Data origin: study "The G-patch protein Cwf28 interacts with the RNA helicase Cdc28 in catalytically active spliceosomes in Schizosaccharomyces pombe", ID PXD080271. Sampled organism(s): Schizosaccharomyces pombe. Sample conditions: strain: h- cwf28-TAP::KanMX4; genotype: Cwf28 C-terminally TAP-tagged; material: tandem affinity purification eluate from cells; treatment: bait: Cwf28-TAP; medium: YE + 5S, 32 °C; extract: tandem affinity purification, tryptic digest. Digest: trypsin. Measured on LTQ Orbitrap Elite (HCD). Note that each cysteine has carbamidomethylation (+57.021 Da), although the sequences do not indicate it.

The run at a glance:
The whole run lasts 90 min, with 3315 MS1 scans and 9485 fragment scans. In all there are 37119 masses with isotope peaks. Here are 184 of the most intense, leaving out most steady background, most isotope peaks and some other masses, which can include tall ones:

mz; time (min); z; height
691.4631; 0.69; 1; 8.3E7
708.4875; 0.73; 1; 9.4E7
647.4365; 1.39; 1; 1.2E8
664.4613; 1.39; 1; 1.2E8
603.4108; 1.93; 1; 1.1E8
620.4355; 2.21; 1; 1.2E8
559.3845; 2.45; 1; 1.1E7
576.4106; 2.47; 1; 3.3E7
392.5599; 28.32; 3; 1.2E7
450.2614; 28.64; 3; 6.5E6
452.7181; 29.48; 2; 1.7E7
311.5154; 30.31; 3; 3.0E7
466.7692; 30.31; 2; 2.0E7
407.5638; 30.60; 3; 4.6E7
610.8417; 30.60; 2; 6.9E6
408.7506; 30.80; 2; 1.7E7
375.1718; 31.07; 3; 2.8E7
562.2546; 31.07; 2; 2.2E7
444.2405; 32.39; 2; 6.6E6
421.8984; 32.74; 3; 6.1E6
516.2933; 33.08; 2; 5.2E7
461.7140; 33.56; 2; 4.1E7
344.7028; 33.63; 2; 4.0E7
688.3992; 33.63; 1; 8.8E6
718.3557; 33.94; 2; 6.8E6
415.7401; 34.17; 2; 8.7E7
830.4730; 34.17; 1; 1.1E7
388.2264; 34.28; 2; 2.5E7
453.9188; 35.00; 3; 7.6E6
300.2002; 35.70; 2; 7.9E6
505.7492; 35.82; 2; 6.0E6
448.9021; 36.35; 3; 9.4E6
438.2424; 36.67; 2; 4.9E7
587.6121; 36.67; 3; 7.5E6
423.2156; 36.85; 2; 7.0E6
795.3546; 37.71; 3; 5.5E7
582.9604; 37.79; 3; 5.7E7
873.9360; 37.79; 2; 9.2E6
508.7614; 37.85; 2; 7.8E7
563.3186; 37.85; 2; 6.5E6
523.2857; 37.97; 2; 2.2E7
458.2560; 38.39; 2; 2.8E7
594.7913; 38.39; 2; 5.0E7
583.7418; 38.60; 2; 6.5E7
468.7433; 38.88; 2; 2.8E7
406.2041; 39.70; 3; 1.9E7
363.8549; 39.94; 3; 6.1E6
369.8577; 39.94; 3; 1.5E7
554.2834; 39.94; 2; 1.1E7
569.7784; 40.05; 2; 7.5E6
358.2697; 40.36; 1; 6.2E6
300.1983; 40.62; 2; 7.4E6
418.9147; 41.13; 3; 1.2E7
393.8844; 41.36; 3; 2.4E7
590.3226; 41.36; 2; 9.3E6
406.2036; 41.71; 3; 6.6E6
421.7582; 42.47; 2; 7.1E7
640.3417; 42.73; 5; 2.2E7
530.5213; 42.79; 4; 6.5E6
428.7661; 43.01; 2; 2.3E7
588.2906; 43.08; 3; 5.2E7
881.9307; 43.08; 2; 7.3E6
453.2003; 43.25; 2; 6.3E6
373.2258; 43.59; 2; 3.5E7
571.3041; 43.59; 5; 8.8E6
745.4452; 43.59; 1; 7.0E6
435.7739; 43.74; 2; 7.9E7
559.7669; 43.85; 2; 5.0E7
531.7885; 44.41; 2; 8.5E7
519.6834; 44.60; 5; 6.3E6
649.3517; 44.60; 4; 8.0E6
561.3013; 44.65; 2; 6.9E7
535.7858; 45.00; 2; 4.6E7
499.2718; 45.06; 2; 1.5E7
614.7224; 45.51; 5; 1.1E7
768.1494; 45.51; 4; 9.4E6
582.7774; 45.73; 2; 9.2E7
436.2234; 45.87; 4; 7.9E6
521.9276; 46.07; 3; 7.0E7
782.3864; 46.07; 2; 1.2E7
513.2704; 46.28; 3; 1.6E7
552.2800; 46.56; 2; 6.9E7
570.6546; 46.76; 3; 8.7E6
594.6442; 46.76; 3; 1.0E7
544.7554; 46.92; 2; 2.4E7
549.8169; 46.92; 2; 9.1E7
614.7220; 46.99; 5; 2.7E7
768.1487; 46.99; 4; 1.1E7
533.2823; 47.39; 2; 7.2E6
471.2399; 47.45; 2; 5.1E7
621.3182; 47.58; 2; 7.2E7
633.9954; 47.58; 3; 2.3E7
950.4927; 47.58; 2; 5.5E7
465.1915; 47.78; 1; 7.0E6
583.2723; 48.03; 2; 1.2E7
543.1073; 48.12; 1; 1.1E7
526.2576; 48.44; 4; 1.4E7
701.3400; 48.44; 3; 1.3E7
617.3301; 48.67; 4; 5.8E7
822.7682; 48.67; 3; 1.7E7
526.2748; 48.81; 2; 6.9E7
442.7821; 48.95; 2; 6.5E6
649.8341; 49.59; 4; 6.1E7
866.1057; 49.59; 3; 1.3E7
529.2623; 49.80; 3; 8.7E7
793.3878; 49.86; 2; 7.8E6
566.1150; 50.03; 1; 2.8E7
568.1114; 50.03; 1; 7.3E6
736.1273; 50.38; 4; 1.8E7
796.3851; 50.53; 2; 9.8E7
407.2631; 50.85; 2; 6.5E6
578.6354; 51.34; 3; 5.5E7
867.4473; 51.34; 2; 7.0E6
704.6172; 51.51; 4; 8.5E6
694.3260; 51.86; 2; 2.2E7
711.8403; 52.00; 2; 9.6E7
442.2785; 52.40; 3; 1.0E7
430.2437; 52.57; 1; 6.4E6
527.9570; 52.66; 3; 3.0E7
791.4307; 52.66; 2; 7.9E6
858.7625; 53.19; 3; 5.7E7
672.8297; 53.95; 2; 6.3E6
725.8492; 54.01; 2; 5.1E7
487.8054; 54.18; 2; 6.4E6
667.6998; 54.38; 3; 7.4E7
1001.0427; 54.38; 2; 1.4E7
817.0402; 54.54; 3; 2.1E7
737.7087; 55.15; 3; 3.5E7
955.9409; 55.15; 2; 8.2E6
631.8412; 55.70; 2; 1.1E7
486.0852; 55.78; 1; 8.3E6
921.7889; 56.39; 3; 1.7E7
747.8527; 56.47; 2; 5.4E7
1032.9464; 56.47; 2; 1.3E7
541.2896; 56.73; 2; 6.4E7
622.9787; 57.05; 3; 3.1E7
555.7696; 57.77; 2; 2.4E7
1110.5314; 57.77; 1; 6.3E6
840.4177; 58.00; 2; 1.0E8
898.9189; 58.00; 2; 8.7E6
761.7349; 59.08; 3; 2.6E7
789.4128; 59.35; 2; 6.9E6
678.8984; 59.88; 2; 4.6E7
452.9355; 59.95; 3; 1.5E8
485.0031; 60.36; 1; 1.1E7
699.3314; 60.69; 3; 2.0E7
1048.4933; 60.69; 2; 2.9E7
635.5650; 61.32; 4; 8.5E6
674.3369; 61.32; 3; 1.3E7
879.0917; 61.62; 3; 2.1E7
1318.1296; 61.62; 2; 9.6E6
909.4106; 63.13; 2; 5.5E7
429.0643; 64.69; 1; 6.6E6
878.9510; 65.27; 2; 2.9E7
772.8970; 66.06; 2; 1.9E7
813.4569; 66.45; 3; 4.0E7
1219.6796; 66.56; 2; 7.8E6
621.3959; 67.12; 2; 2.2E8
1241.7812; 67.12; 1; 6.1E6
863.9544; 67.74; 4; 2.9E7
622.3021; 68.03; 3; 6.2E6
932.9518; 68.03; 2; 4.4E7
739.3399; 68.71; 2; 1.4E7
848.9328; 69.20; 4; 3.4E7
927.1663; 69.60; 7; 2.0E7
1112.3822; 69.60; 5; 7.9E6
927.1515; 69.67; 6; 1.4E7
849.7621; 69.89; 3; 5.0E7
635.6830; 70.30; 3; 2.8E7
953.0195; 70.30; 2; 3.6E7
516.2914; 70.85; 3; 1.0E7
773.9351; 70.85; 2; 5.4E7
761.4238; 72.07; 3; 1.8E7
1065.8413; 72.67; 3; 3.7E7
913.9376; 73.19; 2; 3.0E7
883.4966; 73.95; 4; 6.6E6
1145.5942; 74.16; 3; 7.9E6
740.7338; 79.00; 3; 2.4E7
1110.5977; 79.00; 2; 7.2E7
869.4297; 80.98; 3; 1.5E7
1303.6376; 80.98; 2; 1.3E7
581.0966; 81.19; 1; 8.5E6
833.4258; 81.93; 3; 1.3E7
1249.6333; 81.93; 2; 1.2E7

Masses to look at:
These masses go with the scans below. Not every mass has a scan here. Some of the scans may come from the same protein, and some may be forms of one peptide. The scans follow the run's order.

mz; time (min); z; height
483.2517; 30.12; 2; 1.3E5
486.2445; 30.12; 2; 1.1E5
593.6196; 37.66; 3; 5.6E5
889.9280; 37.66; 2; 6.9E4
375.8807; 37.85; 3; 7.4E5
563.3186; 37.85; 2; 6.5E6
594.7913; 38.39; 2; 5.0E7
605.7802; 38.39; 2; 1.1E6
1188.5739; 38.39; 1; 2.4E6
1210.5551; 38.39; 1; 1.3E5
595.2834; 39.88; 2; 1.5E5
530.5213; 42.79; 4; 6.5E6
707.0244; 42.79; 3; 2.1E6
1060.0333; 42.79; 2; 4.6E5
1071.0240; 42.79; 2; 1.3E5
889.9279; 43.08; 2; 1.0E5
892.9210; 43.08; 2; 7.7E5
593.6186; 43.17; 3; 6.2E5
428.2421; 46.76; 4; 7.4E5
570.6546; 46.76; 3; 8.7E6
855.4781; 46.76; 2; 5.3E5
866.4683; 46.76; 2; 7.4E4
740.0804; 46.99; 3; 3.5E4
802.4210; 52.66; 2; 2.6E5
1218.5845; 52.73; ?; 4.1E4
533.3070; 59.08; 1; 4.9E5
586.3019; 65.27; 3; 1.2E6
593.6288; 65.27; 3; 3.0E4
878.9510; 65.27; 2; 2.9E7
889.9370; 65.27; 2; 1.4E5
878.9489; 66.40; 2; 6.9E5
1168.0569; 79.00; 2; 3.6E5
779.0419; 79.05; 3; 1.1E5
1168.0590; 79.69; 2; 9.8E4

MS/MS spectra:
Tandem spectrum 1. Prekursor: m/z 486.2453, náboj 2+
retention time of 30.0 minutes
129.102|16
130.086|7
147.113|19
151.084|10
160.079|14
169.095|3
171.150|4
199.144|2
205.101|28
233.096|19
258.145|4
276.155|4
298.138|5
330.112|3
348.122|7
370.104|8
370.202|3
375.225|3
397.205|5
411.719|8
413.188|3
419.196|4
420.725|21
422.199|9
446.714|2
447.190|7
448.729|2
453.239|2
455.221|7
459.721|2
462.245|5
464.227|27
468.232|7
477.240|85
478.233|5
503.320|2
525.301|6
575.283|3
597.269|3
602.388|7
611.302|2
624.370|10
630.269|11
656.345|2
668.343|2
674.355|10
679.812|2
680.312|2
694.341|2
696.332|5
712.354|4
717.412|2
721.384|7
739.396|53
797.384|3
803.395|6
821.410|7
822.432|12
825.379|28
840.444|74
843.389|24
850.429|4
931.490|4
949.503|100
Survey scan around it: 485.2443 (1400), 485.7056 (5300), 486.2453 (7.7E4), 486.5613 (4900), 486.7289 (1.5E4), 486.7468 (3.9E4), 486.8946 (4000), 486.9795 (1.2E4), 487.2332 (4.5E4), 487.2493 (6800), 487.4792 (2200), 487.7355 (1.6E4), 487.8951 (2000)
Proposed sequence: MTDVKVEK plus a sodium ion in place of a proton (+21.982 Da), site not determined
Posterior probability: 0.90
Close rivals: none
Identified fragments:
mz,ion
129.102,y1-H2O
130.086,y1-NH3
147.113,y1
205.101,a2
233.096,b2
298.138,y2
330.112,b3-H2O
348.122,b3
370.202,y6^2+
397.205,y3
411.719,y7-H2O^2+
419.196,a4
420.725,y7^2+
447.190,b4
477.240,parent-H2O^2+
525.301,y4
575.283,b5
624.370,y5
656.345,b6-H2O
674.355,b6
721.384,y6-H2O
739.396,y6
797.384,a7
822.432,y7-H2O
825.379,b7
840.444,y7

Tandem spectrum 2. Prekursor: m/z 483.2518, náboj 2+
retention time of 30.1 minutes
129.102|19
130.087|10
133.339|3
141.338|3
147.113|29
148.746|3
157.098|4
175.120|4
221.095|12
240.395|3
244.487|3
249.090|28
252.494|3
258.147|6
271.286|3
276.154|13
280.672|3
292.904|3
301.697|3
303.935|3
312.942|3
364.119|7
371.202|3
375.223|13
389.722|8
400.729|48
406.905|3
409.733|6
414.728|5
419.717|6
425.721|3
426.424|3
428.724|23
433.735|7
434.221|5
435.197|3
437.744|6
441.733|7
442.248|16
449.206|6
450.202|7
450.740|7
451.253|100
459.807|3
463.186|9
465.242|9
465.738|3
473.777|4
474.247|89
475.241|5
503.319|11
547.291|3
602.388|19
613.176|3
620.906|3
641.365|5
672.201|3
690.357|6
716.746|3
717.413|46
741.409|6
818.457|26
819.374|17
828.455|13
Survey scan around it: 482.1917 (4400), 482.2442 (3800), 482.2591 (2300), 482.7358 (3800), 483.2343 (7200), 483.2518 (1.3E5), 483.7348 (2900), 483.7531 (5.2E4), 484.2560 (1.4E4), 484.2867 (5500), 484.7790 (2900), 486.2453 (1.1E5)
Proposed sequence: M(+15.99)TDVKVEK
Posterior probability: 0.99
Close rivals: none
Identified fragments:
mz,ion
129.102,y1-H2O
130.087,y1-NH3
147.113,y1
221.095,a2
249.090,b2
258.147,y2-H2O
276.154,y2
301.697,y5^2+
364.119,b3
375.223,y3
400.729,y7-H2O^2+
409.733,y7^2+
451.253,parent-CH4SO^2+
463.186,b4
474.247,parent-H2O^2+
503.319,y4
602.388,y5
690.357,b6
717.413,y6
818.457,y7

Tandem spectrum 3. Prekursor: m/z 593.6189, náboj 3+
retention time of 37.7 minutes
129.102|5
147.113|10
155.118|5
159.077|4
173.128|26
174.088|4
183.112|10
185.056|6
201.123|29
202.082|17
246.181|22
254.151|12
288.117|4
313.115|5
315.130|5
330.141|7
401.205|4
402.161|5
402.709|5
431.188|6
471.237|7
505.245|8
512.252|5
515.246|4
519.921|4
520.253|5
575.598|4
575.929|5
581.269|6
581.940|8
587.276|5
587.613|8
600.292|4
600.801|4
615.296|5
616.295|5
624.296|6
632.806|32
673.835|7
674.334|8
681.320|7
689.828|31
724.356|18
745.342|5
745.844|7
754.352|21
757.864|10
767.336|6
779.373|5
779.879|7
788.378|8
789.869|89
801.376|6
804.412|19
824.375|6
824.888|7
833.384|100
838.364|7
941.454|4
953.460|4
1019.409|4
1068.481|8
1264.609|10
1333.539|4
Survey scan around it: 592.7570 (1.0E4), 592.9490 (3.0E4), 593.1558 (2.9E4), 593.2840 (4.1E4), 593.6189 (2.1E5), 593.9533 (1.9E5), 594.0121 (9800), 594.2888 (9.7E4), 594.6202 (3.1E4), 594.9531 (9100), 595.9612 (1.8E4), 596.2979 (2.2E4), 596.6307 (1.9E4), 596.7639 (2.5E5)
Proposed sequence: LSAENPVDTDKM(+15.99)TDVK
Posterior probability: 0.99
Close rivals: none
Identified fragments:
mz,ion
129.102,y1-H2O
147.113,y1
159.077,int(SA)
173.128,a2
183.112,b2-H2O
201.123,b2
246.181,y2
254.151,b3-H2O
288.117,int(SAE)
315.130,int(AEN)
401.205,b4
402.161,int(SAEN)
515.246,b5
587.613,parent-H2O^3+
624.296,y11-NH3^2+
632.806,y11^2+
681.320,y12-NH3^2+
689.828,y12^2+
745.342,y13-H2O^2+
745.844,y13-NH3^2+
754.352,y13^2+
767.336,b14^2+
789.869,y14^2+
824.375,y15-H2O^2+
833.384,y15^2+
953.460,y8
1068.481,y9
1264.609,y11

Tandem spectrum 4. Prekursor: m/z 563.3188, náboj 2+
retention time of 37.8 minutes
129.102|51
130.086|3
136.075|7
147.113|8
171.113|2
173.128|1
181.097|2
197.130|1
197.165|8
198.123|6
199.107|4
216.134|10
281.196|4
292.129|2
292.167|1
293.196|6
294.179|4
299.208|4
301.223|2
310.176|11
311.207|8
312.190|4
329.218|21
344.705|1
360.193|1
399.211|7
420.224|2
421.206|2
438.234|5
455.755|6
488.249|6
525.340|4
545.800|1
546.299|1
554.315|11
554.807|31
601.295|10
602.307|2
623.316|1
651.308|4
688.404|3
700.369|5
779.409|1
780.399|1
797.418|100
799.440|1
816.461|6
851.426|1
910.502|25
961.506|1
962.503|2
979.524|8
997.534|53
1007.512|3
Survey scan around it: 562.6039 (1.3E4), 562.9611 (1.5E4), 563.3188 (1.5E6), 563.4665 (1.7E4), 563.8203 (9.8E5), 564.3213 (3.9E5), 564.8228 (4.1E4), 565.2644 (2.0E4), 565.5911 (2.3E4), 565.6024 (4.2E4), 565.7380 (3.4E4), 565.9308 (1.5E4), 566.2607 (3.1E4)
Proposed sequence: KSLPVYQYK
Posterior probability: 0.99
Close rivals: none
Identified fragments:
mz,ion
129.102,y1-H2O
130.086,y1-NH3
136.075,Y immonium
147.113,y1
197.130,int(PV)
198.123,b2-H2O
199.107,b2-NH3
216.134,b2
292.129,int(YQ)
292.167,y2-H2O
301.223,a3
310.176,y2
311.207,b3-H2O
312.190,b3-NH3
329.218,b3
344.705,b6^2+
360.193,int(PVY)
399.211,y6^2+
420.224,y3-H2O
421.206,y3-NH3
438.234,y3
455.755,y7^2+
488.249,int(PVYQ)
525.340,b5
554.315,parent-H2O^2+
554.807,parent-NH3^2+
601.295,y4
688.404,b6
700.369,y5
780.399,y6-NH3
797.418,y6
799.440,b7-NH3
816.461,b7
910.502,y7
961.506,b8-H2O
962.503,b8-NH3
979.524,b8
997.534,y8

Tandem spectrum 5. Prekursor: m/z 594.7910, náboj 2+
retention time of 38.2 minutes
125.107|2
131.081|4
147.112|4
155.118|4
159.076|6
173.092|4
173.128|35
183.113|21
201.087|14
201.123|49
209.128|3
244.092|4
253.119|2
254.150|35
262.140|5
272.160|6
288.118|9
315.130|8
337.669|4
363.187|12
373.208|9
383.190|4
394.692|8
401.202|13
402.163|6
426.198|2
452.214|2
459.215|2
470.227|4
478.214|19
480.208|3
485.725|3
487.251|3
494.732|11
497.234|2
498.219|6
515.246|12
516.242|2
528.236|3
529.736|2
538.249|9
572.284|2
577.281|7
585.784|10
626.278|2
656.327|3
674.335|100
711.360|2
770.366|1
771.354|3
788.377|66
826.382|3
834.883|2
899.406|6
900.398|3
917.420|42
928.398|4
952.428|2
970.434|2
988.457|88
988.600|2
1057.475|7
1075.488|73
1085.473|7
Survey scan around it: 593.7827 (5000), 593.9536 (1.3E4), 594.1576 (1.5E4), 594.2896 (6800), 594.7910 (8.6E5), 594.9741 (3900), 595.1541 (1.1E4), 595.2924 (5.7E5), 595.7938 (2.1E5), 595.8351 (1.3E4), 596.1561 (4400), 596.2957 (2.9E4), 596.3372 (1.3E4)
Against scan 3, the neutral mass is about 590.27 Da lighter. Recurring here: that scan's b2, b4, b5 and y1. Shifted by that mass, divided by the ion's charge: scan 3's y8 to 363.187 (y3 here), y9 to 478.214 (y4 here), y11 to 674.335 (y6 here), y11^2+ to 337.669 (y6^2+ here), y12^2+ to 394.692 (y7^2+ here).
Proposed sequence: LSAENPVDTDK
Posterior probability: 0.99
Close rivals: none
Identified fragments:
mz,ion
131.081,int(SA-CO)
147.112,y1
159.076,int(SA)
173.092,int(AE-CO)
173.128,a2
183.113,b2-H2O
201.087,int(AE)
201.123,b2
244.092,int(EN)
254.150,b3-H2O
262.140,y2
272.160,b3
288.118,int(SAE)
315.130,int(AEN)
337.669,y6^2+
363.187,y3
373.208,a4
383.190,b4-H2O
394.692,y7^2+
401.202,b4
402.163,int(SAEN)
426.198,int(NPVD)
459.215,y8^2+
478.214,y4
485.725,y9-H2O^2+
487.251,a5
494.732,y9^2+
497.234,b5-H2O
498.219,b5-NH3
515.246,b5
529.736,y10-NH3^2+
538.249,y10^2+
577.281,y5
585.784,parent-H2O^2+
656.327,y6-H2O
674.335,y6
711.360,b7
770.366,y7-H2O
771.354,y7-NH3
788.377,y7
899.406,y8-H2O
900.398,y8-NH3
917.420,y8
988.457,y9
1057.475,y10-H2O
1075.488,y10

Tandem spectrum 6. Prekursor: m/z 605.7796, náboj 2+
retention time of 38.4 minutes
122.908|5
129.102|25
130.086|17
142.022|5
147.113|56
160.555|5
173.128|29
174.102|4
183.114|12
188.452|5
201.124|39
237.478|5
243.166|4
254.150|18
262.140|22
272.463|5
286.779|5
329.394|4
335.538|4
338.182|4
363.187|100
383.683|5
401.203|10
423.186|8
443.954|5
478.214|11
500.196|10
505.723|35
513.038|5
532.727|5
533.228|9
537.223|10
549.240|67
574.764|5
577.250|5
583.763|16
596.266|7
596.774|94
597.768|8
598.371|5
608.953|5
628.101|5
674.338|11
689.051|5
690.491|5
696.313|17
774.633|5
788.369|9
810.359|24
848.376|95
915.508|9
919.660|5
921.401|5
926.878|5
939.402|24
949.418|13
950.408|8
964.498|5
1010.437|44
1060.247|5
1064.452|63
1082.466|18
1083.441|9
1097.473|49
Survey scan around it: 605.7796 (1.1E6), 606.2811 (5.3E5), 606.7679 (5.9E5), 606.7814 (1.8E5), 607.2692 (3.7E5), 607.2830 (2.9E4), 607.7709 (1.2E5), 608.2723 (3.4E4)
Against scan 5, this peptide measures about 21.98 Da heavier. The peaks in common include scan 5's b2, y1, y2, y3, y4 and y6. Shifted by that mass, divided by the ion's charge: that scan's b4 to 423.186, b5 to 537.223, y8 to 939.402, y9 to 1010.437, y9^2+ to 505.723.
Proposed sequence: LSAENPVDTDK, carrying a sodium ion in place of a proton (+21.982 Da) at an undetermined site
Posterior probability: 0.90
Close rivals: none
Identified fragments:
mz,ion
129.102,y1-H2O
130.086,y1-NH3
147.113,y1
173.128,a2
183.114,b2-H2O
201.124,b2
254.150,b3-H2O
262.140,y2
363.187,y3
423.186,b4
478.214,y4
505.723,y9^2+
537.223,b5
549.240,y10^2+
596.774,parent-H2O^2+
674.338,y6
848.376,b8
939.402,y8
949.418,b9
1010.437,y9
1064.452,b10
1097.473,y10

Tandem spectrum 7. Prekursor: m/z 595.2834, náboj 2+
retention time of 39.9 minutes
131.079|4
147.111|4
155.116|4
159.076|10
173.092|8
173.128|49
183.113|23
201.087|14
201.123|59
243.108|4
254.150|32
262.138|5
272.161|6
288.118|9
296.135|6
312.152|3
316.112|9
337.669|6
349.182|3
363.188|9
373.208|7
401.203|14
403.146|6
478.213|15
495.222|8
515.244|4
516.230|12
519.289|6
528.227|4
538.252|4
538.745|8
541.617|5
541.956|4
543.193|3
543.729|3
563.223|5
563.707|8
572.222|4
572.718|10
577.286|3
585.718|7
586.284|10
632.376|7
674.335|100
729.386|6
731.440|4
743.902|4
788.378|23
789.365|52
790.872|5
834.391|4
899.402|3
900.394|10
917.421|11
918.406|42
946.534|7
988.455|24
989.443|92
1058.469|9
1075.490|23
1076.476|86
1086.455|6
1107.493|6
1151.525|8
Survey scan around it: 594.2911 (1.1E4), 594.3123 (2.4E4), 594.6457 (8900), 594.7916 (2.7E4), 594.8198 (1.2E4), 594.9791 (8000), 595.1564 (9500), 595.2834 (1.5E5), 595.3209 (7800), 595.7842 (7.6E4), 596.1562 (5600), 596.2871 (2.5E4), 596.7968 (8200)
Against scan 5, the neutral mass is about 0.98 Da heavier. Shared peaks include scan 5's b4, y1, y2, y3, y4, y5, y6 and y6^2+. Shifted by that mass, divided by the ion's charge: that scan's b5 to 516.230, y7 to 789.365, y8 to 918.406, y9 to 989.443, y9^2+ to 495.222.
Proposed sequence: LSAEN(+0.98)PVDTDK
Posterior probability: 0.99
Close rivals: none
Identified fragments:
mz,ion
147.111,y1
159.076,int(SA)
173.092,int(AE-CO)
173.128,a2
183.113,b2-H2O
201.087,int(AE)
201.123,b2
254.150,b3-H2O
262.138,y2
272.161,b3
288.118,int(SAE)
316.112,int(AEN(+0.98))
337.669,y6^2+
363.188,y3
373.208,a4
401.203,b4
403.146,int(SAEN(+0.98))
478.213,y4
495.222,y9^2+
516.230,b5
528.227,int(PVDTD)
538.745,y10^2+
577.286,y5
586.284,parent-H2O^2+
674.335,y6
789.365,y7
900.394,y8-H2O
918.406,y8
989.443,y9
1058.469,y10-H2O
1076.476,y10

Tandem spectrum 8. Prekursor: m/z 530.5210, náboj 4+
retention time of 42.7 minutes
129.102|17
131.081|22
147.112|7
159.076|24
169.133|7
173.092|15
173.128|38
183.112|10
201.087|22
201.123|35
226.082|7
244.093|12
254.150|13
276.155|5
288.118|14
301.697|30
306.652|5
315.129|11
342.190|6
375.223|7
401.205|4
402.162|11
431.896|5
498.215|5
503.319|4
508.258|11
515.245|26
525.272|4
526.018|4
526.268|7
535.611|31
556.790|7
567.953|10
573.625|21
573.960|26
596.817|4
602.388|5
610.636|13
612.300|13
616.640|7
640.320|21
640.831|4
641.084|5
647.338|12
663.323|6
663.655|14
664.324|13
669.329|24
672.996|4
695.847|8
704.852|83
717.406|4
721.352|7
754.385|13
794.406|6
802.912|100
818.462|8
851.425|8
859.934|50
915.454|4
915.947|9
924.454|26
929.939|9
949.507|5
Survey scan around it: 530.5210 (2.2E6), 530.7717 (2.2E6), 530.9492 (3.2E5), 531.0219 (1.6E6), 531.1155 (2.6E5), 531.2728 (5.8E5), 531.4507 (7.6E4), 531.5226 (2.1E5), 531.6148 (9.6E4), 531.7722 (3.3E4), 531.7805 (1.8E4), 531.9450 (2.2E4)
Compared with scan 5, the neutral mass is about 930.49 Da heavier. The peaks in common include that scan's b2, b4, b5 and y1. Shifted by that mass, divided by the ion's charge: that scan's y6^2+ to 802.912 (y14^2+ here), y7^2+ to 859.934 (y15^2+ here), y8^2+ to 924.454 (y16^2+ here).
Proposed sequence: LSAENPVDTDKMTDVKVEK
Posterior probability: 0.99
Close rivals: none
Identified fragments:
mz,ion
129.102,y1-H2O
131.081,int(SA-CO)
147.112,y1
159.076,int(SA)
173.092,int(AE-CO)
173.128,a2
183.112,b2-H2O
201.087,int(AE)
201.123,b2
226.082,int(EN-H2O)
244.093,int(EN)
254.150,b3-H2O
276.155,y2
288.118,int(SAE)
301.697,y5^2+
315.129,int(AEN)
375.223,y3
401.205,b4
402.162,int(SAEN)
431.896,y11^3+
498.215,b5-NH3
503.319,y4
515.245,b5
526.018,parent-H2O^4+
526.268,parent-NH3^4+
535.611,y14^3+
573.625,y15^3+
573.960,y15^3+ isotope
596.817,y10^2+
602.388,y5
612.300,b6
616.640,y16^3+
640.320,y17^3+
647.338,y11^2+
669.329,y18^3+
695.847,y12-H2O^2+
704.852,y12^2+
717.406,y6
754.385,y13^2+
794.406,y14-NH3^2+
802.912,y14^2+
818.462,y7
851.425,y15-NH3^2+
859.934,y15^2+
915.454,y16-H2O^2+
915.947,y16-NH3^2+
924.454,y16^2+
949.507,y8

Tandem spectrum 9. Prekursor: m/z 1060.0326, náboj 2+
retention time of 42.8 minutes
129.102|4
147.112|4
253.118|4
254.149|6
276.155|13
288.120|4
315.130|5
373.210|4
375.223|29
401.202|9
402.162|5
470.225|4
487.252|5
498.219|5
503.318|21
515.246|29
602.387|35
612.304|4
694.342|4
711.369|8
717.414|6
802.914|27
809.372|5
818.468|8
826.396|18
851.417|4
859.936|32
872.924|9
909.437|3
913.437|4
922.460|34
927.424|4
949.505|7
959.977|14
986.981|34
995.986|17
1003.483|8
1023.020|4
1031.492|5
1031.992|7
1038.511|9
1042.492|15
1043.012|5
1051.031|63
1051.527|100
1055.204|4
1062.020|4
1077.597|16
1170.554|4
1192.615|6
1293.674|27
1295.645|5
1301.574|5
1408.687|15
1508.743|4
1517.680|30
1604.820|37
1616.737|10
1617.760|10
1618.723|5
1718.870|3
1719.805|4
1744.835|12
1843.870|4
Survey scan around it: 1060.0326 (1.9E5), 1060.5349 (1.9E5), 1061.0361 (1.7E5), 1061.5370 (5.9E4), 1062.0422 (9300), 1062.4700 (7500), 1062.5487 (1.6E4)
The same neutral mass as scan 8, in a different charge state and at about the same time. Recurring here: that scan's y3, y4, y5, y6, y7, y8, y14^2+ and y15^2+.
Proposed sequence: LSAENPVDTDKMTDVKVEK
Posterior probability: 0.99
Close rivals: none
Identified fragments:
mz,ion
129.102,y1-H2O
147.112,y1
254.149,b3-H2O
276.155,y2
288.120,int(SAE)
315.130,int(AEN)
373.210,a4
375.223,y3
401.202,b4
402.162,int(SAEN)
487.252,a5
498.219,b5-NH3
503.318,y4
515.246,b5
602.387,y5
612.304,b6
694.342,b7-NH3
711.369,b7
717.414,y6
802.914,y14^2+
809.372,b8-NH3
818.468,y7
826.396,b8
851.417,y15-NH3^2+
859.936,y15^2+
872.924,b16^2+
909.437,b9-H2O
922.460,b17^2+
949.505,y8
959.977,y17^2+
986.981,b18^2+
1003.483,y18^2+
1051.031,parent-H2O^2+
1051.527,parent-NH3^2+
1077.597,y9
1170.554,b11
1192.615,y10
1293.674,y11
1408.687,y12
1517.680,b14
1604.820,y14
1616.737,b15
1718.870,y15
1744.835,b16

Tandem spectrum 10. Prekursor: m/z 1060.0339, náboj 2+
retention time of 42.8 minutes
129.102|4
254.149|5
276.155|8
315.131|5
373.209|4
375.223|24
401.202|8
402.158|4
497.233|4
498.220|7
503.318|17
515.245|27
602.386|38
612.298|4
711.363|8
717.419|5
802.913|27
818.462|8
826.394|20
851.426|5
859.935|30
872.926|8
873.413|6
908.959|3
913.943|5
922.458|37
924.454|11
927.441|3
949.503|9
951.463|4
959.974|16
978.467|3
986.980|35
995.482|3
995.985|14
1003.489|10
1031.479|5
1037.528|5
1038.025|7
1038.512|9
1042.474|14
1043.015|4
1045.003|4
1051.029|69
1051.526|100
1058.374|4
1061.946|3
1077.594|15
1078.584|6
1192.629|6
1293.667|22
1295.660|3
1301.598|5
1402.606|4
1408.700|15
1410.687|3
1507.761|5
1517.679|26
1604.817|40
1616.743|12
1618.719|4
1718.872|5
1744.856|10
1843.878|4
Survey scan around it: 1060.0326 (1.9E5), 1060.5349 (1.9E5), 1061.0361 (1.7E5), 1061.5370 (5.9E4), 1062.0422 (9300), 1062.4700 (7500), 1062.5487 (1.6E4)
Same neutral mass as scan 8, at another charge and at about the same time. Shared peaks include scan 8's y4, y5, y6, y7, y8, y14^2+, y15^2+ and y16^2+.
Proposed sequence: LSAENPVDTDKMTDVKVEK
Posterior probability: 0.99
Close rivals: none
Identified fragments:
mz,ion
129.102,y1-H2O
254.149,b3-H2O
276.155,y2
315.131,int(AEN)
373.209,a4
375.223,y3
401.202,b4
497.233,b5-H2O
498.220,b5-NH3
503.318,y4
515.245,b5
602.386,y5
612.298,b6
711.363,b7
717.419,y6
802.913,y14^2+
818.462,y7
826.394,b8
851.426,y15-NH3^2+
859.935,y15^2+
872.926,b16^2+
913.943,b17-NH3^2+
922.458,b17^2+
924.454,y16^2+
927.441,b9
949.503,y8
951.463,y17-NH3^2+
959.974,y17^2+
978.467,b18-NH3^2+
986.980,b18^2+
1003.489,y18^2+
1042.474,b10
1051.029,parent-H2O^2+
1051.526,parent-NH3^2+
1077.594,y9
1192.629,y10
1293.667,y11
1301.598,b12
1408.700,y12
1507.761,y13
1517.679,b14
1604.817,y14
1616.743,b15
1718.872,y15
1744.856,b16

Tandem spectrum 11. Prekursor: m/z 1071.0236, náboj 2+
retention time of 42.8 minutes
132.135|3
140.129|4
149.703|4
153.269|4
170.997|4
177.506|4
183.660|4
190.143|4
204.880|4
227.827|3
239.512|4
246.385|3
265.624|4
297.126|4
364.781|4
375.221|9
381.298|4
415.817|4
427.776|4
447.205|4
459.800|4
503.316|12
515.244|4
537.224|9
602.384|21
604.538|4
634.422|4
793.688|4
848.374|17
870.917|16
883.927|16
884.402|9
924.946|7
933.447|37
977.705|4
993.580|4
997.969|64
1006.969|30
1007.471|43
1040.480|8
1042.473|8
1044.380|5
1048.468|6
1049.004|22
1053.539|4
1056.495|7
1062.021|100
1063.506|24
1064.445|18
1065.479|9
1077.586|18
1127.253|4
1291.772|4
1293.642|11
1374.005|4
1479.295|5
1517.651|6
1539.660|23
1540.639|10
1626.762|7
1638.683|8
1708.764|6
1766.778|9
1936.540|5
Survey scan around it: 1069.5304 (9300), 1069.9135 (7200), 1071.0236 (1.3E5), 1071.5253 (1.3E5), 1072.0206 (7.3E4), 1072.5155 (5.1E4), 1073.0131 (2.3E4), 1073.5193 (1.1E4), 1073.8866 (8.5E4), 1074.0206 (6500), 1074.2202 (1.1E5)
Proposed sequence: LSAENPVDTDKMTDVKVEK + a sodium ion in place of a proton (+21.982 Da) (site open)
Posterior probability: 0.40
Close rivals: none
Identified fragments:
mz,ion
375.221,y3
503.316,y4
537.224,b5
602.384,y5
848.374,b8
933.447,b17^2+
997.969,b18^2+
1062.021,parent-H2O^2+
1064.445,b10
1077.586,y9
1539.660,b14

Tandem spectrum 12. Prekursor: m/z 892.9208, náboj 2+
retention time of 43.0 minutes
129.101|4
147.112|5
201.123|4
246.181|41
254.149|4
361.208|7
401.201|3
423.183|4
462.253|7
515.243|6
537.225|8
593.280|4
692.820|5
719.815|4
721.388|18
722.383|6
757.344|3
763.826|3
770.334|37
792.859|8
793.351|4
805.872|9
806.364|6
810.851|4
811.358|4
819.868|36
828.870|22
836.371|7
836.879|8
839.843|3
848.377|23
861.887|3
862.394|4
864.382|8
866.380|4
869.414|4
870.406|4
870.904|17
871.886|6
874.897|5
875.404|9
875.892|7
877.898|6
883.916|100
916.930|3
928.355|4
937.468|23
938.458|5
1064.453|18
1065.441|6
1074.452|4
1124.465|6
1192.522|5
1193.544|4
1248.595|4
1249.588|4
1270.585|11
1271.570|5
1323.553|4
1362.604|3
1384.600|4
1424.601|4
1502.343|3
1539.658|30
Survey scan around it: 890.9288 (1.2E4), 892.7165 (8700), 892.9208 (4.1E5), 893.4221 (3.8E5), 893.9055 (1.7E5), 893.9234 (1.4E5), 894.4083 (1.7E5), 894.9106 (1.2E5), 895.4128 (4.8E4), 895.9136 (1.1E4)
Against scan 6, the neutral mass is about 574.28 Da heavier. The peaks in common include that scan's b2, b8, b10 and y1. Shifted by that mass, divided by the ion's charge: that scan's y3 to 937.468 (y8 here), y9^2+ to 792.859 (y14^2+ here), y10^2+ to 836.371 (y15^2+ here).
Proposed sequence: LSAENPVDTDKMTDVK, carrying a sodium ion in place of a proton (+21.982 Da) at an undetermined site
Posterior probability: 0.90
Close rivals: none
Identified fragments:
mz,ion
129.101,y1-H2O
147.112,y1
201.123,b2
246.181,y2
254.149,b3-H2O
361.208,y3
401.201,b4
462.253,y4
515.243,b5
692.820,y12^2+
721.388,y6
757.344,y13^2+
770.334,b14^2+
792.859,y14^2+
810.851,b15-H2O^2+
811.358,b15-NH3^2+
819.868,b15^2+
836.371,y15^2+
836.879,y15^2+ isotope
848.377,b8
883.916,parent-H2O^2+
937.468,y8
1064.453,b10
1270.585,y11
1539.658,b14

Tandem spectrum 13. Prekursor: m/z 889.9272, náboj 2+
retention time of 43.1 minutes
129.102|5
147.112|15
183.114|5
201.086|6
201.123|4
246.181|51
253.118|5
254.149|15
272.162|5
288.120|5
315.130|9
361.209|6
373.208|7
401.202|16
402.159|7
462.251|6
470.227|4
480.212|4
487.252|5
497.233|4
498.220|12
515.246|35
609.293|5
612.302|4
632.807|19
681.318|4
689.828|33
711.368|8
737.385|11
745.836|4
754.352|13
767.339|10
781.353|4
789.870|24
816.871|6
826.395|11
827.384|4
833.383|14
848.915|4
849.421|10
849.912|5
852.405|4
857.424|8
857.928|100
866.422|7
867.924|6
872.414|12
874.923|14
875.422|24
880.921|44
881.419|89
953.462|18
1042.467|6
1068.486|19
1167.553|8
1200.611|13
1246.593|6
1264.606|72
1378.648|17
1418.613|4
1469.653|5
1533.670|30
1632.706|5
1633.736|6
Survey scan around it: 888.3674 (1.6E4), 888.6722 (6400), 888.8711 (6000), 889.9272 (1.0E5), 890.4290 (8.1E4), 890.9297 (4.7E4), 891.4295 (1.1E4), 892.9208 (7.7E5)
The same neutral mass as scan 3, in a different charge state, but 5 min later. Shared peaks include scan 3's y8, y9, y11, y11^2+, y12^2+, y13^2+, y14^2+ and y15^2+.
Proposed sequence: LSAENPVDTDKM(+15.99)TDVK
Posterior probability: 0.99
Close rivals: none
Identified fragments:
mz,ion
129.102,y1-H2O
147.112,y1
183.114,b2-H2O
201.086,int(AE)
201.123,b2
246.181,y2
254.149,b3-H2O
272.162,b3
288.120,int(SAE)
315.130,int(AEN)
361.209,y3
373.208,a4
401.202,b4
402.159,int(SAEN)
462.251,y4
487.252,a5
497.233,b5-H2O
498.220,b5-NH3
515.246,b5
609.293,y5
612.302,b6
632.807,y11^2+
681.318,y12-NH3^2+
689.828,y12^2+
711.368,b7
737.385,y6
745.836,y13-NH3^2+
754.352,y13^2+
767.339,b14^2+
781.353,y14-NH3^2+
789.870,y14^2+
816.871,b15^2+
826.395,b8
833.383,y15^2+
852.405,y7
857.928,parent-CH4SO^2+
880.921,parent-H2O^2+
881.419,parent-NH3^2+
953.462,y8
1042.467,b10
1068.486,y9
1167.553,y10
1200.611,y11-CH4SO
1246.593,y11-H2O
1264.606,y11
1378.648,y12
1533.670,b14

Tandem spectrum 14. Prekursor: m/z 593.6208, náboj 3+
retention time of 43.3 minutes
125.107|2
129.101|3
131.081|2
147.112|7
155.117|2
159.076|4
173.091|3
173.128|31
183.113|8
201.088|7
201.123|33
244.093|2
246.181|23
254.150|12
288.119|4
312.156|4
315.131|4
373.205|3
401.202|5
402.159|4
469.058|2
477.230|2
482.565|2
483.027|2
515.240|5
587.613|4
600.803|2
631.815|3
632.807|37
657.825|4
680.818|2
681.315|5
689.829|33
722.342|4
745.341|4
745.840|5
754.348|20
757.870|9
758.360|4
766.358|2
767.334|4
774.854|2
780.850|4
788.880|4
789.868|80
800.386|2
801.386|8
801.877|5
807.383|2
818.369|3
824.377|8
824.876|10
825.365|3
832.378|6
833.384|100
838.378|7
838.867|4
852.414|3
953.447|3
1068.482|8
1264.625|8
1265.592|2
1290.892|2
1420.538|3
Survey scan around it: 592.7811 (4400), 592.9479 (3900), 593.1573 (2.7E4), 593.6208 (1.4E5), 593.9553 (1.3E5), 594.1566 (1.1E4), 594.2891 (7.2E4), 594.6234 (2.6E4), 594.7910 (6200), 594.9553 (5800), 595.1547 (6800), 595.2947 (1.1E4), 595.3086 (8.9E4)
Same neutral mass as scan 13, at another charge and at about the same time. Shared peaks include that scan's y2, y7, y9, y11^2+, y12^2+, y13^2+, y14^2+ and y15^2+.
Proposed sequence: LSAENPVDTDKM(+15.99)TDVK
Posterior probability: 0.99
Close rivals: none
Identified fragments:
mz,ion
129.101,y1-H2O
131.081,int(SA-CO)
147.112,y1
159.076,int(SA)
173.091,int(AE-CO)
173.128,a2
183.113,b2-H2O
201.088,int(AE)
201.123,b2
244.093,int(EN)
246.181,y2
254.150,b3-H2O
288.119,int(SAE)
312.156,int(PVD)
315.131,int(AEN)
373.205,a4
401.202,b4
402.159,int(SAEN)
477.230,y8^2+
515.240,b5
587.613,parent-H2O^3+
632.807,y11^2+
657.825,y12-CH4SO^2+
680.818,y12-H2O^2+
681.315,y12-NH3^2+
689.829,y12^2+
745.341,y13-H2O^2+
745.840,y13-NH3^2+
754.348,y13^2+
757.870,y14-CH4SO^2+
767.334,b14^2+
789.868,y14^2+
801.386,y15-CH4SO^2+
824.377,y15-H2O^2+
824.876,y15-NH3^2+
833.384,y15^2+
852.414,y7
1068.482,y9

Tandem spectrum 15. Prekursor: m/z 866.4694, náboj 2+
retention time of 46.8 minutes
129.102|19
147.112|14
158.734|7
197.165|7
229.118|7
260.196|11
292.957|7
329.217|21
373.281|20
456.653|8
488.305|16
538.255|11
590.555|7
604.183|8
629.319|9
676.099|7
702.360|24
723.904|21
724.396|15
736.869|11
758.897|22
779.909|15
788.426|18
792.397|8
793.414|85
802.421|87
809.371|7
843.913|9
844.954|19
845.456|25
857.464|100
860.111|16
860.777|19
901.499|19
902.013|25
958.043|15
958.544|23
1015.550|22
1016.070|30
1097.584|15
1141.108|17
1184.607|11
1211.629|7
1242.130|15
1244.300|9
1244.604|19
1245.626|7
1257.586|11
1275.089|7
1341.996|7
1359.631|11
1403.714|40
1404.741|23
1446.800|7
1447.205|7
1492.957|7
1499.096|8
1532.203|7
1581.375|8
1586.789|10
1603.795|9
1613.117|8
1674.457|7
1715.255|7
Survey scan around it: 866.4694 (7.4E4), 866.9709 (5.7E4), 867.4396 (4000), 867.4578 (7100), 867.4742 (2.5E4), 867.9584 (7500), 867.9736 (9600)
Compared with scan 4, the neutral mass is about 606.30 Da heavier. Recurring here: that scan's b3 and y1. Shifted by that mass, divided by the ion's charge: scan 4's y6 to 1403.714 (y11 here), y6^2+ to 702.360 (y11^2+ here), y7^2+ to 758.897 (y12^2+ here).
Proposed sequence: KSLPVYQYKDDLLK with a sodium ion in place of a proton (+21.982 Da) (unlocalised)
Posterior probability: 0.90
Close rivals: none
Identified fragments:
mz,ion
129.102,y1-H2O
147.112,y1
229.118,int(DL)
260.196,y2
329.217,b3
373.281,y3
488.305,y4
702.360,y11^2+
736.869,b12^2+
758.897,y12^2+
793.414,b13^2+
802.421,y13^2+
857.464,parent-H2O^2+
1403.714,y11
1586.789,y13-NH3

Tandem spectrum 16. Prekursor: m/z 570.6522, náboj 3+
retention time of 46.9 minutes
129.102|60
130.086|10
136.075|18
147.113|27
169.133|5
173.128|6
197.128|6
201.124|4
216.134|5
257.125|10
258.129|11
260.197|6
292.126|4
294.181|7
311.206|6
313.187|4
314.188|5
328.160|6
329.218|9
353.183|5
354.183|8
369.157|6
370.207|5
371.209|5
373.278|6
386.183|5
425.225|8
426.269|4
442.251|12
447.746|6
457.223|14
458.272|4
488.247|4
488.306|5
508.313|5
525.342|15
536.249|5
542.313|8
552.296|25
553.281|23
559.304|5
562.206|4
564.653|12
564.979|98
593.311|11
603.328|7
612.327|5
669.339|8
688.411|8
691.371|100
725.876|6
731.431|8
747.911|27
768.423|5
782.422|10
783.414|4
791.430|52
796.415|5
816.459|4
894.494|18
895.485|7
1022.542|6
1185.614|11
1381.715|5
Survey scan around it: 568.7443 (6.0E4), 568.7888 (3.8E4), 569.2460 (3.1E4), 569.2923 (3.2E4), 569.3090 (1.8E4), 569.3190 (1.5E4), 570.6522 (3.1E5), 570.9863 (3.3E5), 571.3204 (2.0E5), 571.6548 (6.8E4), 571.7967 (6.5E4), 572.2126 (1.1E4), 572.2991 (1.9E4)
Against scan 15, the neutral mass is about 21.99 Da lighter. The peaks in common include scan 15's b3, y1, y2, y3 and y4. Moved by the same mass, divided by the ion's charge: scan 15's b12^2+ to 725.876, b13^2+ to 782.422, y11^2+ to 691.371, y12^2+ to 747.911, y13^2+ to 791.430.
Proposed sequence: KSLPVYQYKDDLLK
Posterior probability: 0.99
Close rivals: none
Identified fragments:
mz,ion
129.102,y1-H2O
130.086,y1-NH3
136.075,Y immonium
147.113,y1
169.133,int(PV-CO)
173.128,int(SL-CO)
197.128,int(PV)
201.124,int(SL)
216.134,b2
260.197,y2
292.126,int(YQ)
311.206,b3-H2O
329.218,b3
373.278,y3
426.269,b4
447.746,y7^2+
488.247,int(PVYQ)
488.306,y4
508.313,b5-NH3
525.342,b5
564.653,parent-H2O^3+
564.979,parent-NH3^3+
593.311,y9^2+
603.328,y5
669.339,b11^2+
691.371,y11^2+
725.876,b12^2+
731.431,y6
747.911,y12^2+
782.422,b13^2+
791.430,y13^2+
816.459,b7
894.494,y7
1022.542,y8
1185.614,y9

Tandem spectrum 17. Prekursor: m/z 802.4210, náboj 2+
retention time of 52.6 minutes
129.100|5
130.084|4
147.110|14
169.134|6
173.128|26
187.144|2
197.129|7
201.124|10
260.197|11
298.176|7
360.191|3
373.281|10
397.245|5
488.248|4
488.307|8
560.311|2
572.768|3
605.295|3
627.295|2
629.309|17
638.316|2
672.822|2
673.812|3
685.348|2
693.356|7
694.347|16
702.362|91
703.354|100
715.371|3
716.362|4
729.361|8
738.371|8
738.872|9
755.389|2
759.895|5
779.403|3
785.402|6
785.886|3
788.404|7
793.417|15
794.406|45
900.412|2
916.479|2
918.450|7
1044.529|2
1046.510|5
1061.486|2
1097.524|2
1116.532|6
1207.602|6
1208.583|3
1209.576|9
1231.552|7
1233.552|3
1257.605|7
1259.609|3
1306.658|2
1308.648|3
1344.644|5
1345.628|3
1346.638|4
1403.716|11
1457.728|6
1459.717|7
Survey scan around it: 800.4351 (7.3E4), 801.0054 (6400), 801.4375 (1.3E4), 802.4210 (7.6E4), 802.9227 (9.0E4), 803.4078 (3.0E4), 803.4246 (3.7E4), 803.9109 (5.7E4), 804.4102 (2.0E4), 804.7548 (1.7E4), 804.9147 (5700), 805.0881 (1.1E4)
Compared with scan 15, this peptide measures about 128.10 Da lighter. Shared peaks include that scan's y1, y2, y3, y4, y11 and y11^2+. Moved by the same mass, divided by the ion's charge: that scan's b3 to 201.124 (b2 here), b12^2+ to 672.822 (b11^2+ here), b13^2+ to 729.361 (b12^2+ here).
Proposed sequence: SLPVYQYKDDLLK, carrying a sodium ion in place of a proton (+21.982 Da) at an undetermined site
Posterior probability: 0.90
Close rivals: none
Identified fragments:
mz,ion
130.084,y1-NH3
147.110,y1
169.134,int(PV-CO)
173.128,a2
197.129,int(PV)
201.124,b2
260.197,y2
298.176,b3
360.191,int(PVY)
373.281,y3
397.245,b4
488.248,int(PVYQ)
488.307,y4
560.311,b5
672.822,b11^2+
693.356,y11-H2O^2+
702.362,y11^2+
729.361,b12^2+
779.403,int(PVYQYK)
793.417,parent-H2O^2+
916.479,y7
1044.529,y8
1116.532,b9
1207.602,y9
1231.552,b10
1306.658,y10
1344.644,b11
1403.716,y11
1457.728,b12

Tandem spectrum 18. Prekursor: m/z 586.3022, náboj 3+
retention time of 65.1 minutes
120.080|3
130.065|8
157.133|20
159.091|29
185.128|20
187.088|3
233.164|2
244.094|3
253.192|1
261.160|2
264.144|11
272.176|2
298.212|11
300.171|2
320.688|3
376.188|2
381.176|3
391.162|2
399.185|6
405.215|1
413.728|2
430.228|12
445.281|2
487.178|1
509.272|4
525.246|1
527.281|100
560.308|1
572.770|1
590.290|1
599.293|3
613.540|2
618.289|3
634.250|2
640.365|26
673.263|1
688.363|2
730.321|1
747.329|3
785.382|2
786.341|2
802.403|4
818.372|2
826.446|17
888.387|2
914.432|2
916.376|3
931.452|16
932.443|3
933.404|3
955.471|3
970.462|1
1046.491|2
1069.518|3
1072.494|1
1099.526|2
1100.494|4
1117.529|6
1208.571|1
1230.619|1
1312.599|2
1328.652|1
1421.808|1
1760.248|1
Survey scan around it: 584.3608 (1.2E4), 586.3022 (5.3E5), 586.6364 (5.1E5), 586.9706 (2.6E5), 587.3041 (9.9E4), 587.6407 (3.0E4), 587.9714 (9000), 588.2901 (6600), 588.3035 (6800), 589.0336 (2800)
Proposed sequence: ALLFDQNEWLPPGEK
Posterior probability: 0.99
Close rivals: none
Identified fragments:
mz,ion
120.080,F immonium
157.133,a2
159.091,W immonium
185.128,b2
233.164,int(LF-CO)
244.094,int(DQ)
261.160,int(LF)
264.144,y5^2+
272.176,int(WL-CO)
298.212,b3
300.171,int(WL)
320.688,y6^2+
376.188,int(LFD)
381.176,int(PPGE)
391.162,int(FDQ)
405.215,y7-NH3^2+
413.728,y7^2+
430.228,y4
445.281,b4
487.178,int(DQNE)
509.272,y5-H2O
527.281,y5
560.308,b5
590.290,y10-H2O^2+
599.293,y10^2+
640.365,y6
688.363,b6
785.382,b7-NH3
802.403,b7
826.446,y7
914.432,b8-NH3
931.452,b8
955.471,y8
1069.518,y9
1099.526,b9-H2O
1100.494,b9-NH3
1117.529,b9
1230.619,b10
1312.599,y11

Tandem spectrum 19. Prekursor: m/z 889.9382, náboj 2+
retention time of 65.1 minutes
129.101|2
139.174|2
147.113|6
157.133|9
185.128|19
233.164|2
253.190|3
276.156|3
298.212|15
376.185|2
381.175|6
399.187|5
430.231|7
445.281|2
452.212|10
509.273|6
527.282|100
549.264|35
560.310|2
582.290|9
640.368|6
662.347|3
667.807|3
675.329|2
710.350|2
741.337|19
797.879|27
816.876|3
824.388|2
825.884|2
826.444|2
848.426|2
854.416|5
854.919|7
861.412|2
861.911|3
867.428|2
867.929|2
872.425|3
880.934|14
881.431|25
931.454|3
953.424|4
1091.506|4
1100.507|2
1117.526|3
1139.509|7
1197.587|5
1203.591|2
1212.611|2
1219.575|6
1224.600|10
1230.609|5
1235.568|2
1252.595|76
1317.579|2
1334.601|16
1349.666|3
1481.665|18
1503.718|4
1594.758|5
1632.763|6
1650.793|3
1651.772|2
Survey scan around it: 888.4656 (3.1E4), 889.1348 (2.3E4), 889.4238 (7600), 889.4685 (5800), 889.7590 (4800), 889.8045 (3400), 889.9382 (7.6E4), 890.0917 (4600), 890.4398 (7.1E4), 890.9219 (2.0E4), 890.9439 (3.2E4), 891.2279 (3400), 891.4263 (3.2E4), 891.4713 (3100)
Compared with scan 18, the neutral mass is about 21.98 Da heavier. The peaks in common include that scan's b2, b3, b4, y4, y5, y6 and y7. Moved by the same mass: that scan's b5 to 582.290, b6 to 710.350, b7 to 824.388, b8 to 953.424, b9 to 1139.509.
Proposed sequence: ALLFDQNEWLPPGEK and a sodium ion in place of a proton (+21.982 Da), position not fixed by the fragments
Posterior probability: 0.90
Close rivals: none
Identified fragments:
mz,ion
129.101,y1-H2O
147.113,y1
157.133,a2
185.128,b2
276.156,y2
298.212,b3
381.175,int(PPGE)
430.231,y4
445.281,b4
509.273,y5-H2O
527.282,y5
582.290,b5
640.368,y6
667.807,y11^2+
710.350,b6
741.337,y12^2+
797.879,y13^2+
824.388,b7
826.444,y7
854.416,y14^2+
854.919,y14^2+ isotope
880.934,parent-H2O^2+
881.431,parent-NH3^2+
953.424,b8
1139.509,b9
1197.587,y10
1224.600,a10
1235.568,b10-NH3
1252.595,b10
1317.579,y11-NH3
1334.601,y11
1481.665,y12
1503.718,b13
1594.758,y13
1632.763,b14

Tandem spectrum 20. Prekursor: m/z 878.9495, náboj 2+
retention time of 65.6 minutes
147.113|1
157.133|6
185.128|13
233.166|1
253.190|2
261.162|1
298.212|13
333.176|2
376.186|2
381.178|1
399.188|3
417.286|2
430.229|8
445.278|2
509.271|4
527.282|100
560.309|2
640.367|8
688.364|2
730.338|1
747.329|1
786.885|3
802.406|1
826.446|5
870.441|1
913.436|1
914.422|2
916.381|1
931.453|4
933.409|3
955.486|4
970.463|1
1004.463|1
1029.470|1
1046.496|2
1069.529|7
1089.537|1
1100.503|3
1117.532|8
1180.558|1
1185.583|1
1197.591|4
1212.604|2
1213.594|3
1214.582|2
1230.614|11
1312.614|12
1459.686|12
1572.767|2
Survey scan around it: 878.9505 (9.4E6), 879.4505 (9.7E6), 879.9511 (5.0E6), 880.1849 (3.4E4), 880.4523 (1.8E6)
The same neutral mass as scan 18, in a different charge state and at about the same time. Shared peaks include that scan's b10, y4, y5, y6, y7, y8, y9 and y11.
Proposed sequence: ALLFDQNEWLPPGEK
Posterior probability: 0.99
Close rivals: none
Identified fragments:
mz,ion
147.113,y1
157.133,a2
185.128,b2
233.166,int(LF-CO)
261.162,int(LF)
298.212,b3
333.176,y3
376.186,int(LFD)
381.178,int(PPGE)
417.286,a4
430.229,y4
445.278,b4
509.271,y5-H2O
527.282,y5
560.309,b5
640.367,y6
688.364,b6
730.338,y12^2+
786.885,y13^2+
802.406,b7
826.446,y7
870.441,parent-NH3^2+
913.436,b8-H2O
914.422,b8-NH3
931.453,b8
955.486,y8
1069.529,y9
1089.537,a9
1100.503,b9-NH3
1117.532,b9
1180.558,y10-NH3
1197.591,y10
1212.604,b10-H2O
1213.594,b10-NH3
1230.614,b10
1312.614,y11
1459.686,y12
1572.767,y13

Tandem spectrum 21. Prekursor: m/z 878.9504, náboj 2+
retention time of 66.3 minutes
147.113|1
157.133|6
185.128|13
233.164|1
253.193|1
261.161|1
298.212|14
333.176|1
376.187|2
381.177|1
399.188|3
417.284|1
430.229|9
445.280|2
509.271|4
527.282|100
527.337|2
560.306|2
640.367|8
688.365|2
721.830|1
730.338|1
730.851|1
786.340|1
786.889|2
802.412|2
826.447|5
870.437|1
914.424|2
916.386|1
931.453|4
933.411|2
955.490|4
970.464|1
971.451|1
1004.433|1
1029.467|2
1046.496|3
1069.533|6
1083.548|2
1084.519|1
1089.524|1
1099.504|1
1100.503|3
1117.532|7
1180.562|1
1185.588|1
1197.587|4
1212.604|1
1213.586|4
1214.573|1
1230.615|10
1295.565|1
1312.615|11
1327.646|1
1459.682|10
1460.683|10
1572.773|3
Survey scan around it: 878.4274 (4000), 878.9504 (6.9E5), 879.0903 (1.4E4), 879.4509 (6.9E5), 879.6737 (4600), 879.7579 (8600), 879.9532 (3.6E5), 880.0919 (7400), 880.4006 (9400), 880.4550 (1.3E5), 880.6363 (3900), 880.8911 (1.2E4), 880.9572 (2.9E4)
Same neutral mass as scan 18, at another charge. Shared peaks include that scan's b10, y4, y5, y6, y7, y8, y9 and y11.
Proposed sequence: ALLFDQNEWLPPGEK
Posterior probability: 0.99
Close rivals: none
Identified fragments:
mz,ion
147.113,y1
157.133,a2
185.128,b2
233.164,int(LF-CO)
261.161,int(LF)
298.212,b3
333.176,y3
376.187,int(LFD)
381.177,int(PPGE)
417.284,a4
430.229,y4
445.280,b4
509.271,y5-H2O
527.282,y5
560.306,b5
640.367,y6
688.365,b6
721.830,y12-NH3^2+
730.338,y12^2+
786.889,y13^2+
802.412,b7
826.447,y7
870.437,parent-NH3^2+
914.424,b8-NH3
931.453,b8
955.490,y8
1069.533,y9
1100.503,b9-NH3
1117.532,b9
1180.562,y10-NH3
1197.587,y10
1212.604,b10-H2O
1213.586,b10-NH3
1230.615,b10
1312.615,y11
1459.682,y12
1460.683,y12 isotope
1572.773,y13

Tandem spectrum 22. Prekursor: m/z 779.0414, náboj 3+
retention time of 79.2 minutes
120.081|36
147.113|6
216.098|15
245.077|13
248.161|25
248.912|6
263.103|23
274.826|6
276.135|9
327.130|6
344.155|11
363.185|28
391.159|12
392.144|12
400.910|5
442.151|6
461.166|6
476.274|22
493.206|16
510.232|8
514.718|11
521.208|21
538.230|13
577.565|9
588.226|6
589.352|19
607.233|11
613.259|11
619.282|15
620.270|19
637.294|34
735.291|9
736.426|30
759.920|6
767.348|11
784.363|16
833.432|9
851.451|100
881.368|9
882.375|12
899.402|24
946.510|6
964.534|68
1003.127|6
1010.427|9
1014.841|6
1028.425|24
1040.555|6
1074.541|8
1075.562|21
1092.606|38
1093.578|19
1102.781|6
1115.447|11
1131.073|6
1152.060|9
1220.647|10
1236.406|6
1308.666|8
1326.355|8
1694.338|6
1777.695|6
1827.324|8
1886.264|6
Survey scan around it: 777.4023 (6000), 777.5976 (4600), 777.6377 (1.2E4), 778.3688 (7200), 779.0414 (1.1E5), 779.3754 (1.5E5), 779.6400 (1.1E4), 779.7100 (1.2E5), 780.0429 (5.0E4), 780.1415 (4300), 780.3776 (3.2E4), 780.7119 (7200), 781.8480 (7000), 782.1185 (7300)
Proposed sequence: QFDFVFDESQQIDFLLDTK
Posterior probability: 0.99
Close rivals: none
Identified fragments:
mz,ion
120.081,F immonium
147.113,y1
216.098,int(SQ)
245.077,int(DE)
248.161,y2
263.103,int(FD)
276.135,b2
344.155,int(SQQ)
363.185,y3
391.159,b3
392.144,int(FDE)
476.274,y4
510.232,a4
521.208,b4-NH3
538.230,b4
589.352,y5
619.282,b5-H2O
620.270,b5-NH3
637.294,b5
736.426,y6
767.348,b6-NH3
784.363,b6
833.432,y7-H2O
851.451,y7
881.368,b7-H2O
882.375,b7-NH3
899.402,b7
946.510,y8-H2O
964.534,y8
1010.427,b8-H2O
1028.425,b8
1075.562,y9-NH3
1092.606,y9
1115.447,b9
1220.647,y10

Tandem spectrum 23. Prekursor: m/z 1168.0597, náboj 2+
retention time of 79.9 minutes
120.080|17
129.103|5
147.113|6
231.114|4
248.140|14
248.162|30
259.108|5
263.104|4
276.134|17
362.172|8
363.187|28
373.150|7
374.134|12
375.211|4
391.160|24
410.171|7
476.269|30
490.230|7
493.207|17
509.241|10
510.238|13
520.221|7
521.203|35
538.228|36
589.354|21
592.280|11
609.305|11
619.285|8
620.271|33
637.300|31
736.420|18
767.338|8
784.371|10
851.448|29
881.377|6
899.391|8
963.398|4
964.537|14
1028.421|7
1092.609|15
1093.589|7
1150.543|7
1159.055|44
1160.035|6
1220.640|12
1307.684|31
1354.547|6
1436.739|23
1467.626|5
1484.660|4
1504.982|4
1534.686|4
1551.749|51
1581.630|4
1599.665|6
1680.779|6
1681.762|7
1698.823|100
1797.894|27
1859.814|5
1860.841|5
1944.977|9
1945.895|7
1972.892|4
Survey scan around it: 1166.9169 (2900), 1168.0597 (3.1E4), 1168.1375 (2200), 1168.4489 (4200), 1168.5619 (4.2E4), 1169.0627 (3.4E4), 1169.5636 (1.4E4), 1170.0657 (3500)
The same neutral mass as scan 22, at another charge. The peaks in common include that scan's y3, y4, y5, y6, y7, y8, y9 and y10.
Proposed sequence: QFDFVFDESQQIDFLLDTK
Posterior probability: 0.99
Close rivals: none
Identified fragments:
mz,ion
120.080,F immonium
129.103,y1-H2O
147.113,y1
248.140,a2
248.162,y2
259.108,b2-NH3
263.104,int(FD)
276.134,b2
362.172,int(DFV)
363.187,y3
373.150,b3-H2O
374.134,b3-NH3
391.160,b3
410.171,int(FDF)
476.269,y4
509.241,int(FDFV)
520.221,b4-H2O
521.203,b4-NH3
538.228,b4
589.354,y5
609.305,a5
619.285,b5-H2O
620.271,b5-NH3
637.300,b5
736.420,y6
767.338,b6-NH3
784.371,b6
851.448,y7
881.377,b7-H2O
899.391,b7
964.537,y8
1028.421,b8
1092.609,y9
1159.055,parent-H2O^2+
1220.640,y10
1307.684,y11
1354.547,b11-NH3
1436.739,y12
1467.626,b12-NH3
1484.660,b12
1551.749,y13
1599.665,b13
1680.779,y14-H2O
1698.823,y14
1797.894,y15
1859.814,b15
1944.977,y16

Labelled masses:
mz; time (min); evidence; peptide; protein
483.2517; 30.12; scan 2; M(+15.99)TDVKVEK; cdc28
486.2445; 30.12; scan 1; MTDVKVEK plus a sodium ion in place of a proton (+21.982 Da), site not determined; cdc28
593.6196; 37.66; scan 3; LSAENPVDTDKM(+15.99)TDVK; cdc28
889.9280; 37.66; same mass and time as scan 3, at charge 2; LSAENPVDTDKM(+15.99)TDVK; cdc28
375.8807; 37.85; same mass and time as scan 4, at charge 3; KSLPVYQYK; cdc28
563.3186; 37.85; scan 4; KSLPVYQYK; cdc28
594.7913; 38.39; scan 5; LSAENPVDTDK; cdc28
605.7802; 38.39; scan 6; LSAENPVDTDK and a sodium ion in place of a proton (+21.982 Da), position not fixed by the fragments; cdc28
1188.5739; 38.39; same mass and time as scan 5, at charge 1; LSAENPVDTDK; cdc28
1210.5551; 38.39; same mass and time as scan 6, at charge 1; LSAENPVDTDK, carrying a sodium ion in place of a proton (+21.982 Da) at an undetermined site; cdc28
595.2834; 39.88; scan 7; LSAEN(+0.98)PVDTDK; cdc28
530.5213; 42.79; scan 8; LSAENPVDTDKMTDVKVEK; cdc28
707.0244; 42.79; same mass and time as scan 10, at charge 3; LSAENPVDTDKMTDVKVEK; cdc28
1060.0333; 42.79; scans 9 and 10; LSAENPVDTDKMTDVKVEK; cdc28
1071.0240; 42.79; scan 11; LSAENPVDTDKMTDVKVEK, carrying a sodium ion in place of a proton (+21.982 Da) at an undetermined site (only a guess); cdc28, if the peptide is right
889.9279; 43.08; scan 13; LSAENPVDTDKM(+15.99)TDVK; cdc28
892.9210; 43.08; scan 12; LSAENPVDTDKMTDVK plus a sodium ion in place of a proton (+21.982 Da), site not determined; cdc28
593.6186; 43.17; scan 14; LSAENPVDTDKM(+15.99)TDVK; cdc28
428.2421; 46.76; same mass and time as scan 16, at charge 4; KSLPVYQYKDDLLK; cdc28
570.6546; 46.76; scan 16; KSLPVYQYKDDLLK; cdc28
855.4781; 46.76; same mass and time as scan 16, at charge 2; KSLPVYQYKDDLLK; cdc28
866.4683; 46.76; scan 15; KSLPVYQYKDDLLK with a sodium ion in place of a proton (+21.982 Da) (unlocalised); cdc28
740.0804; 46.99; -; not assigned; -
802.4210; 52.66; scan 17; SLPVYQYKDDLLK, carrying a sodium ion in place of a proton (+21.982 Da) at an undetermined site; cdc28
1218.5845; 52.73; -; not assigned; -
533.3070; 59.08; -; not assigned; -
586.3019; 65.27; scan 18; ALLFDQNEWLPPGEK; cdc28
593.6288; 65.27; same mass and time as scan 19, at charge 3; ALLFDQNEWLPPGEK with a sodium ion in place of a proton (+21.982 Da); the site is not settled; cdc28
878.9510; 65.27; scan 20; ALLFDQNEWLPPGEK; cdc28
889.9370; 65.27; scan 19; ALLFDQNEWLPPGEK, carrying a sodium ion in place of a proton (+21.982 Da) at an undetermined site; cdc28
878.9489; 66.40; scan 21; ALLFDQNEWLPPGEK; cdc28
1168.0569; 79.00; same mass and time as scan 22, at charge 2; QFDFVFDESQQIDFLLDTK; cdc28
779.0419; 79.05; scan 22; QFDFVFDESQQIDFLLDTK; cdc28
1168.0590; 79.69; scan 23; QFDFVFDESQQIDFLLDTK; cdc28

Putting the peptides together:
- Scans 1, 2, 3, 4, 5, 6, 7, 8, 9, 10, 12, 13, 14, 15, 16, 17, 18, 19, 20, 21, 22 and 23: 9 peptides of Pre-mRNA-splicing factor ATP-dependent RNA helicase-like protein cdc28 (cdc28, Q10752). These scans cover residues 357-409 and 416-429 of its 1055 residues. Scan 11 may belong here too.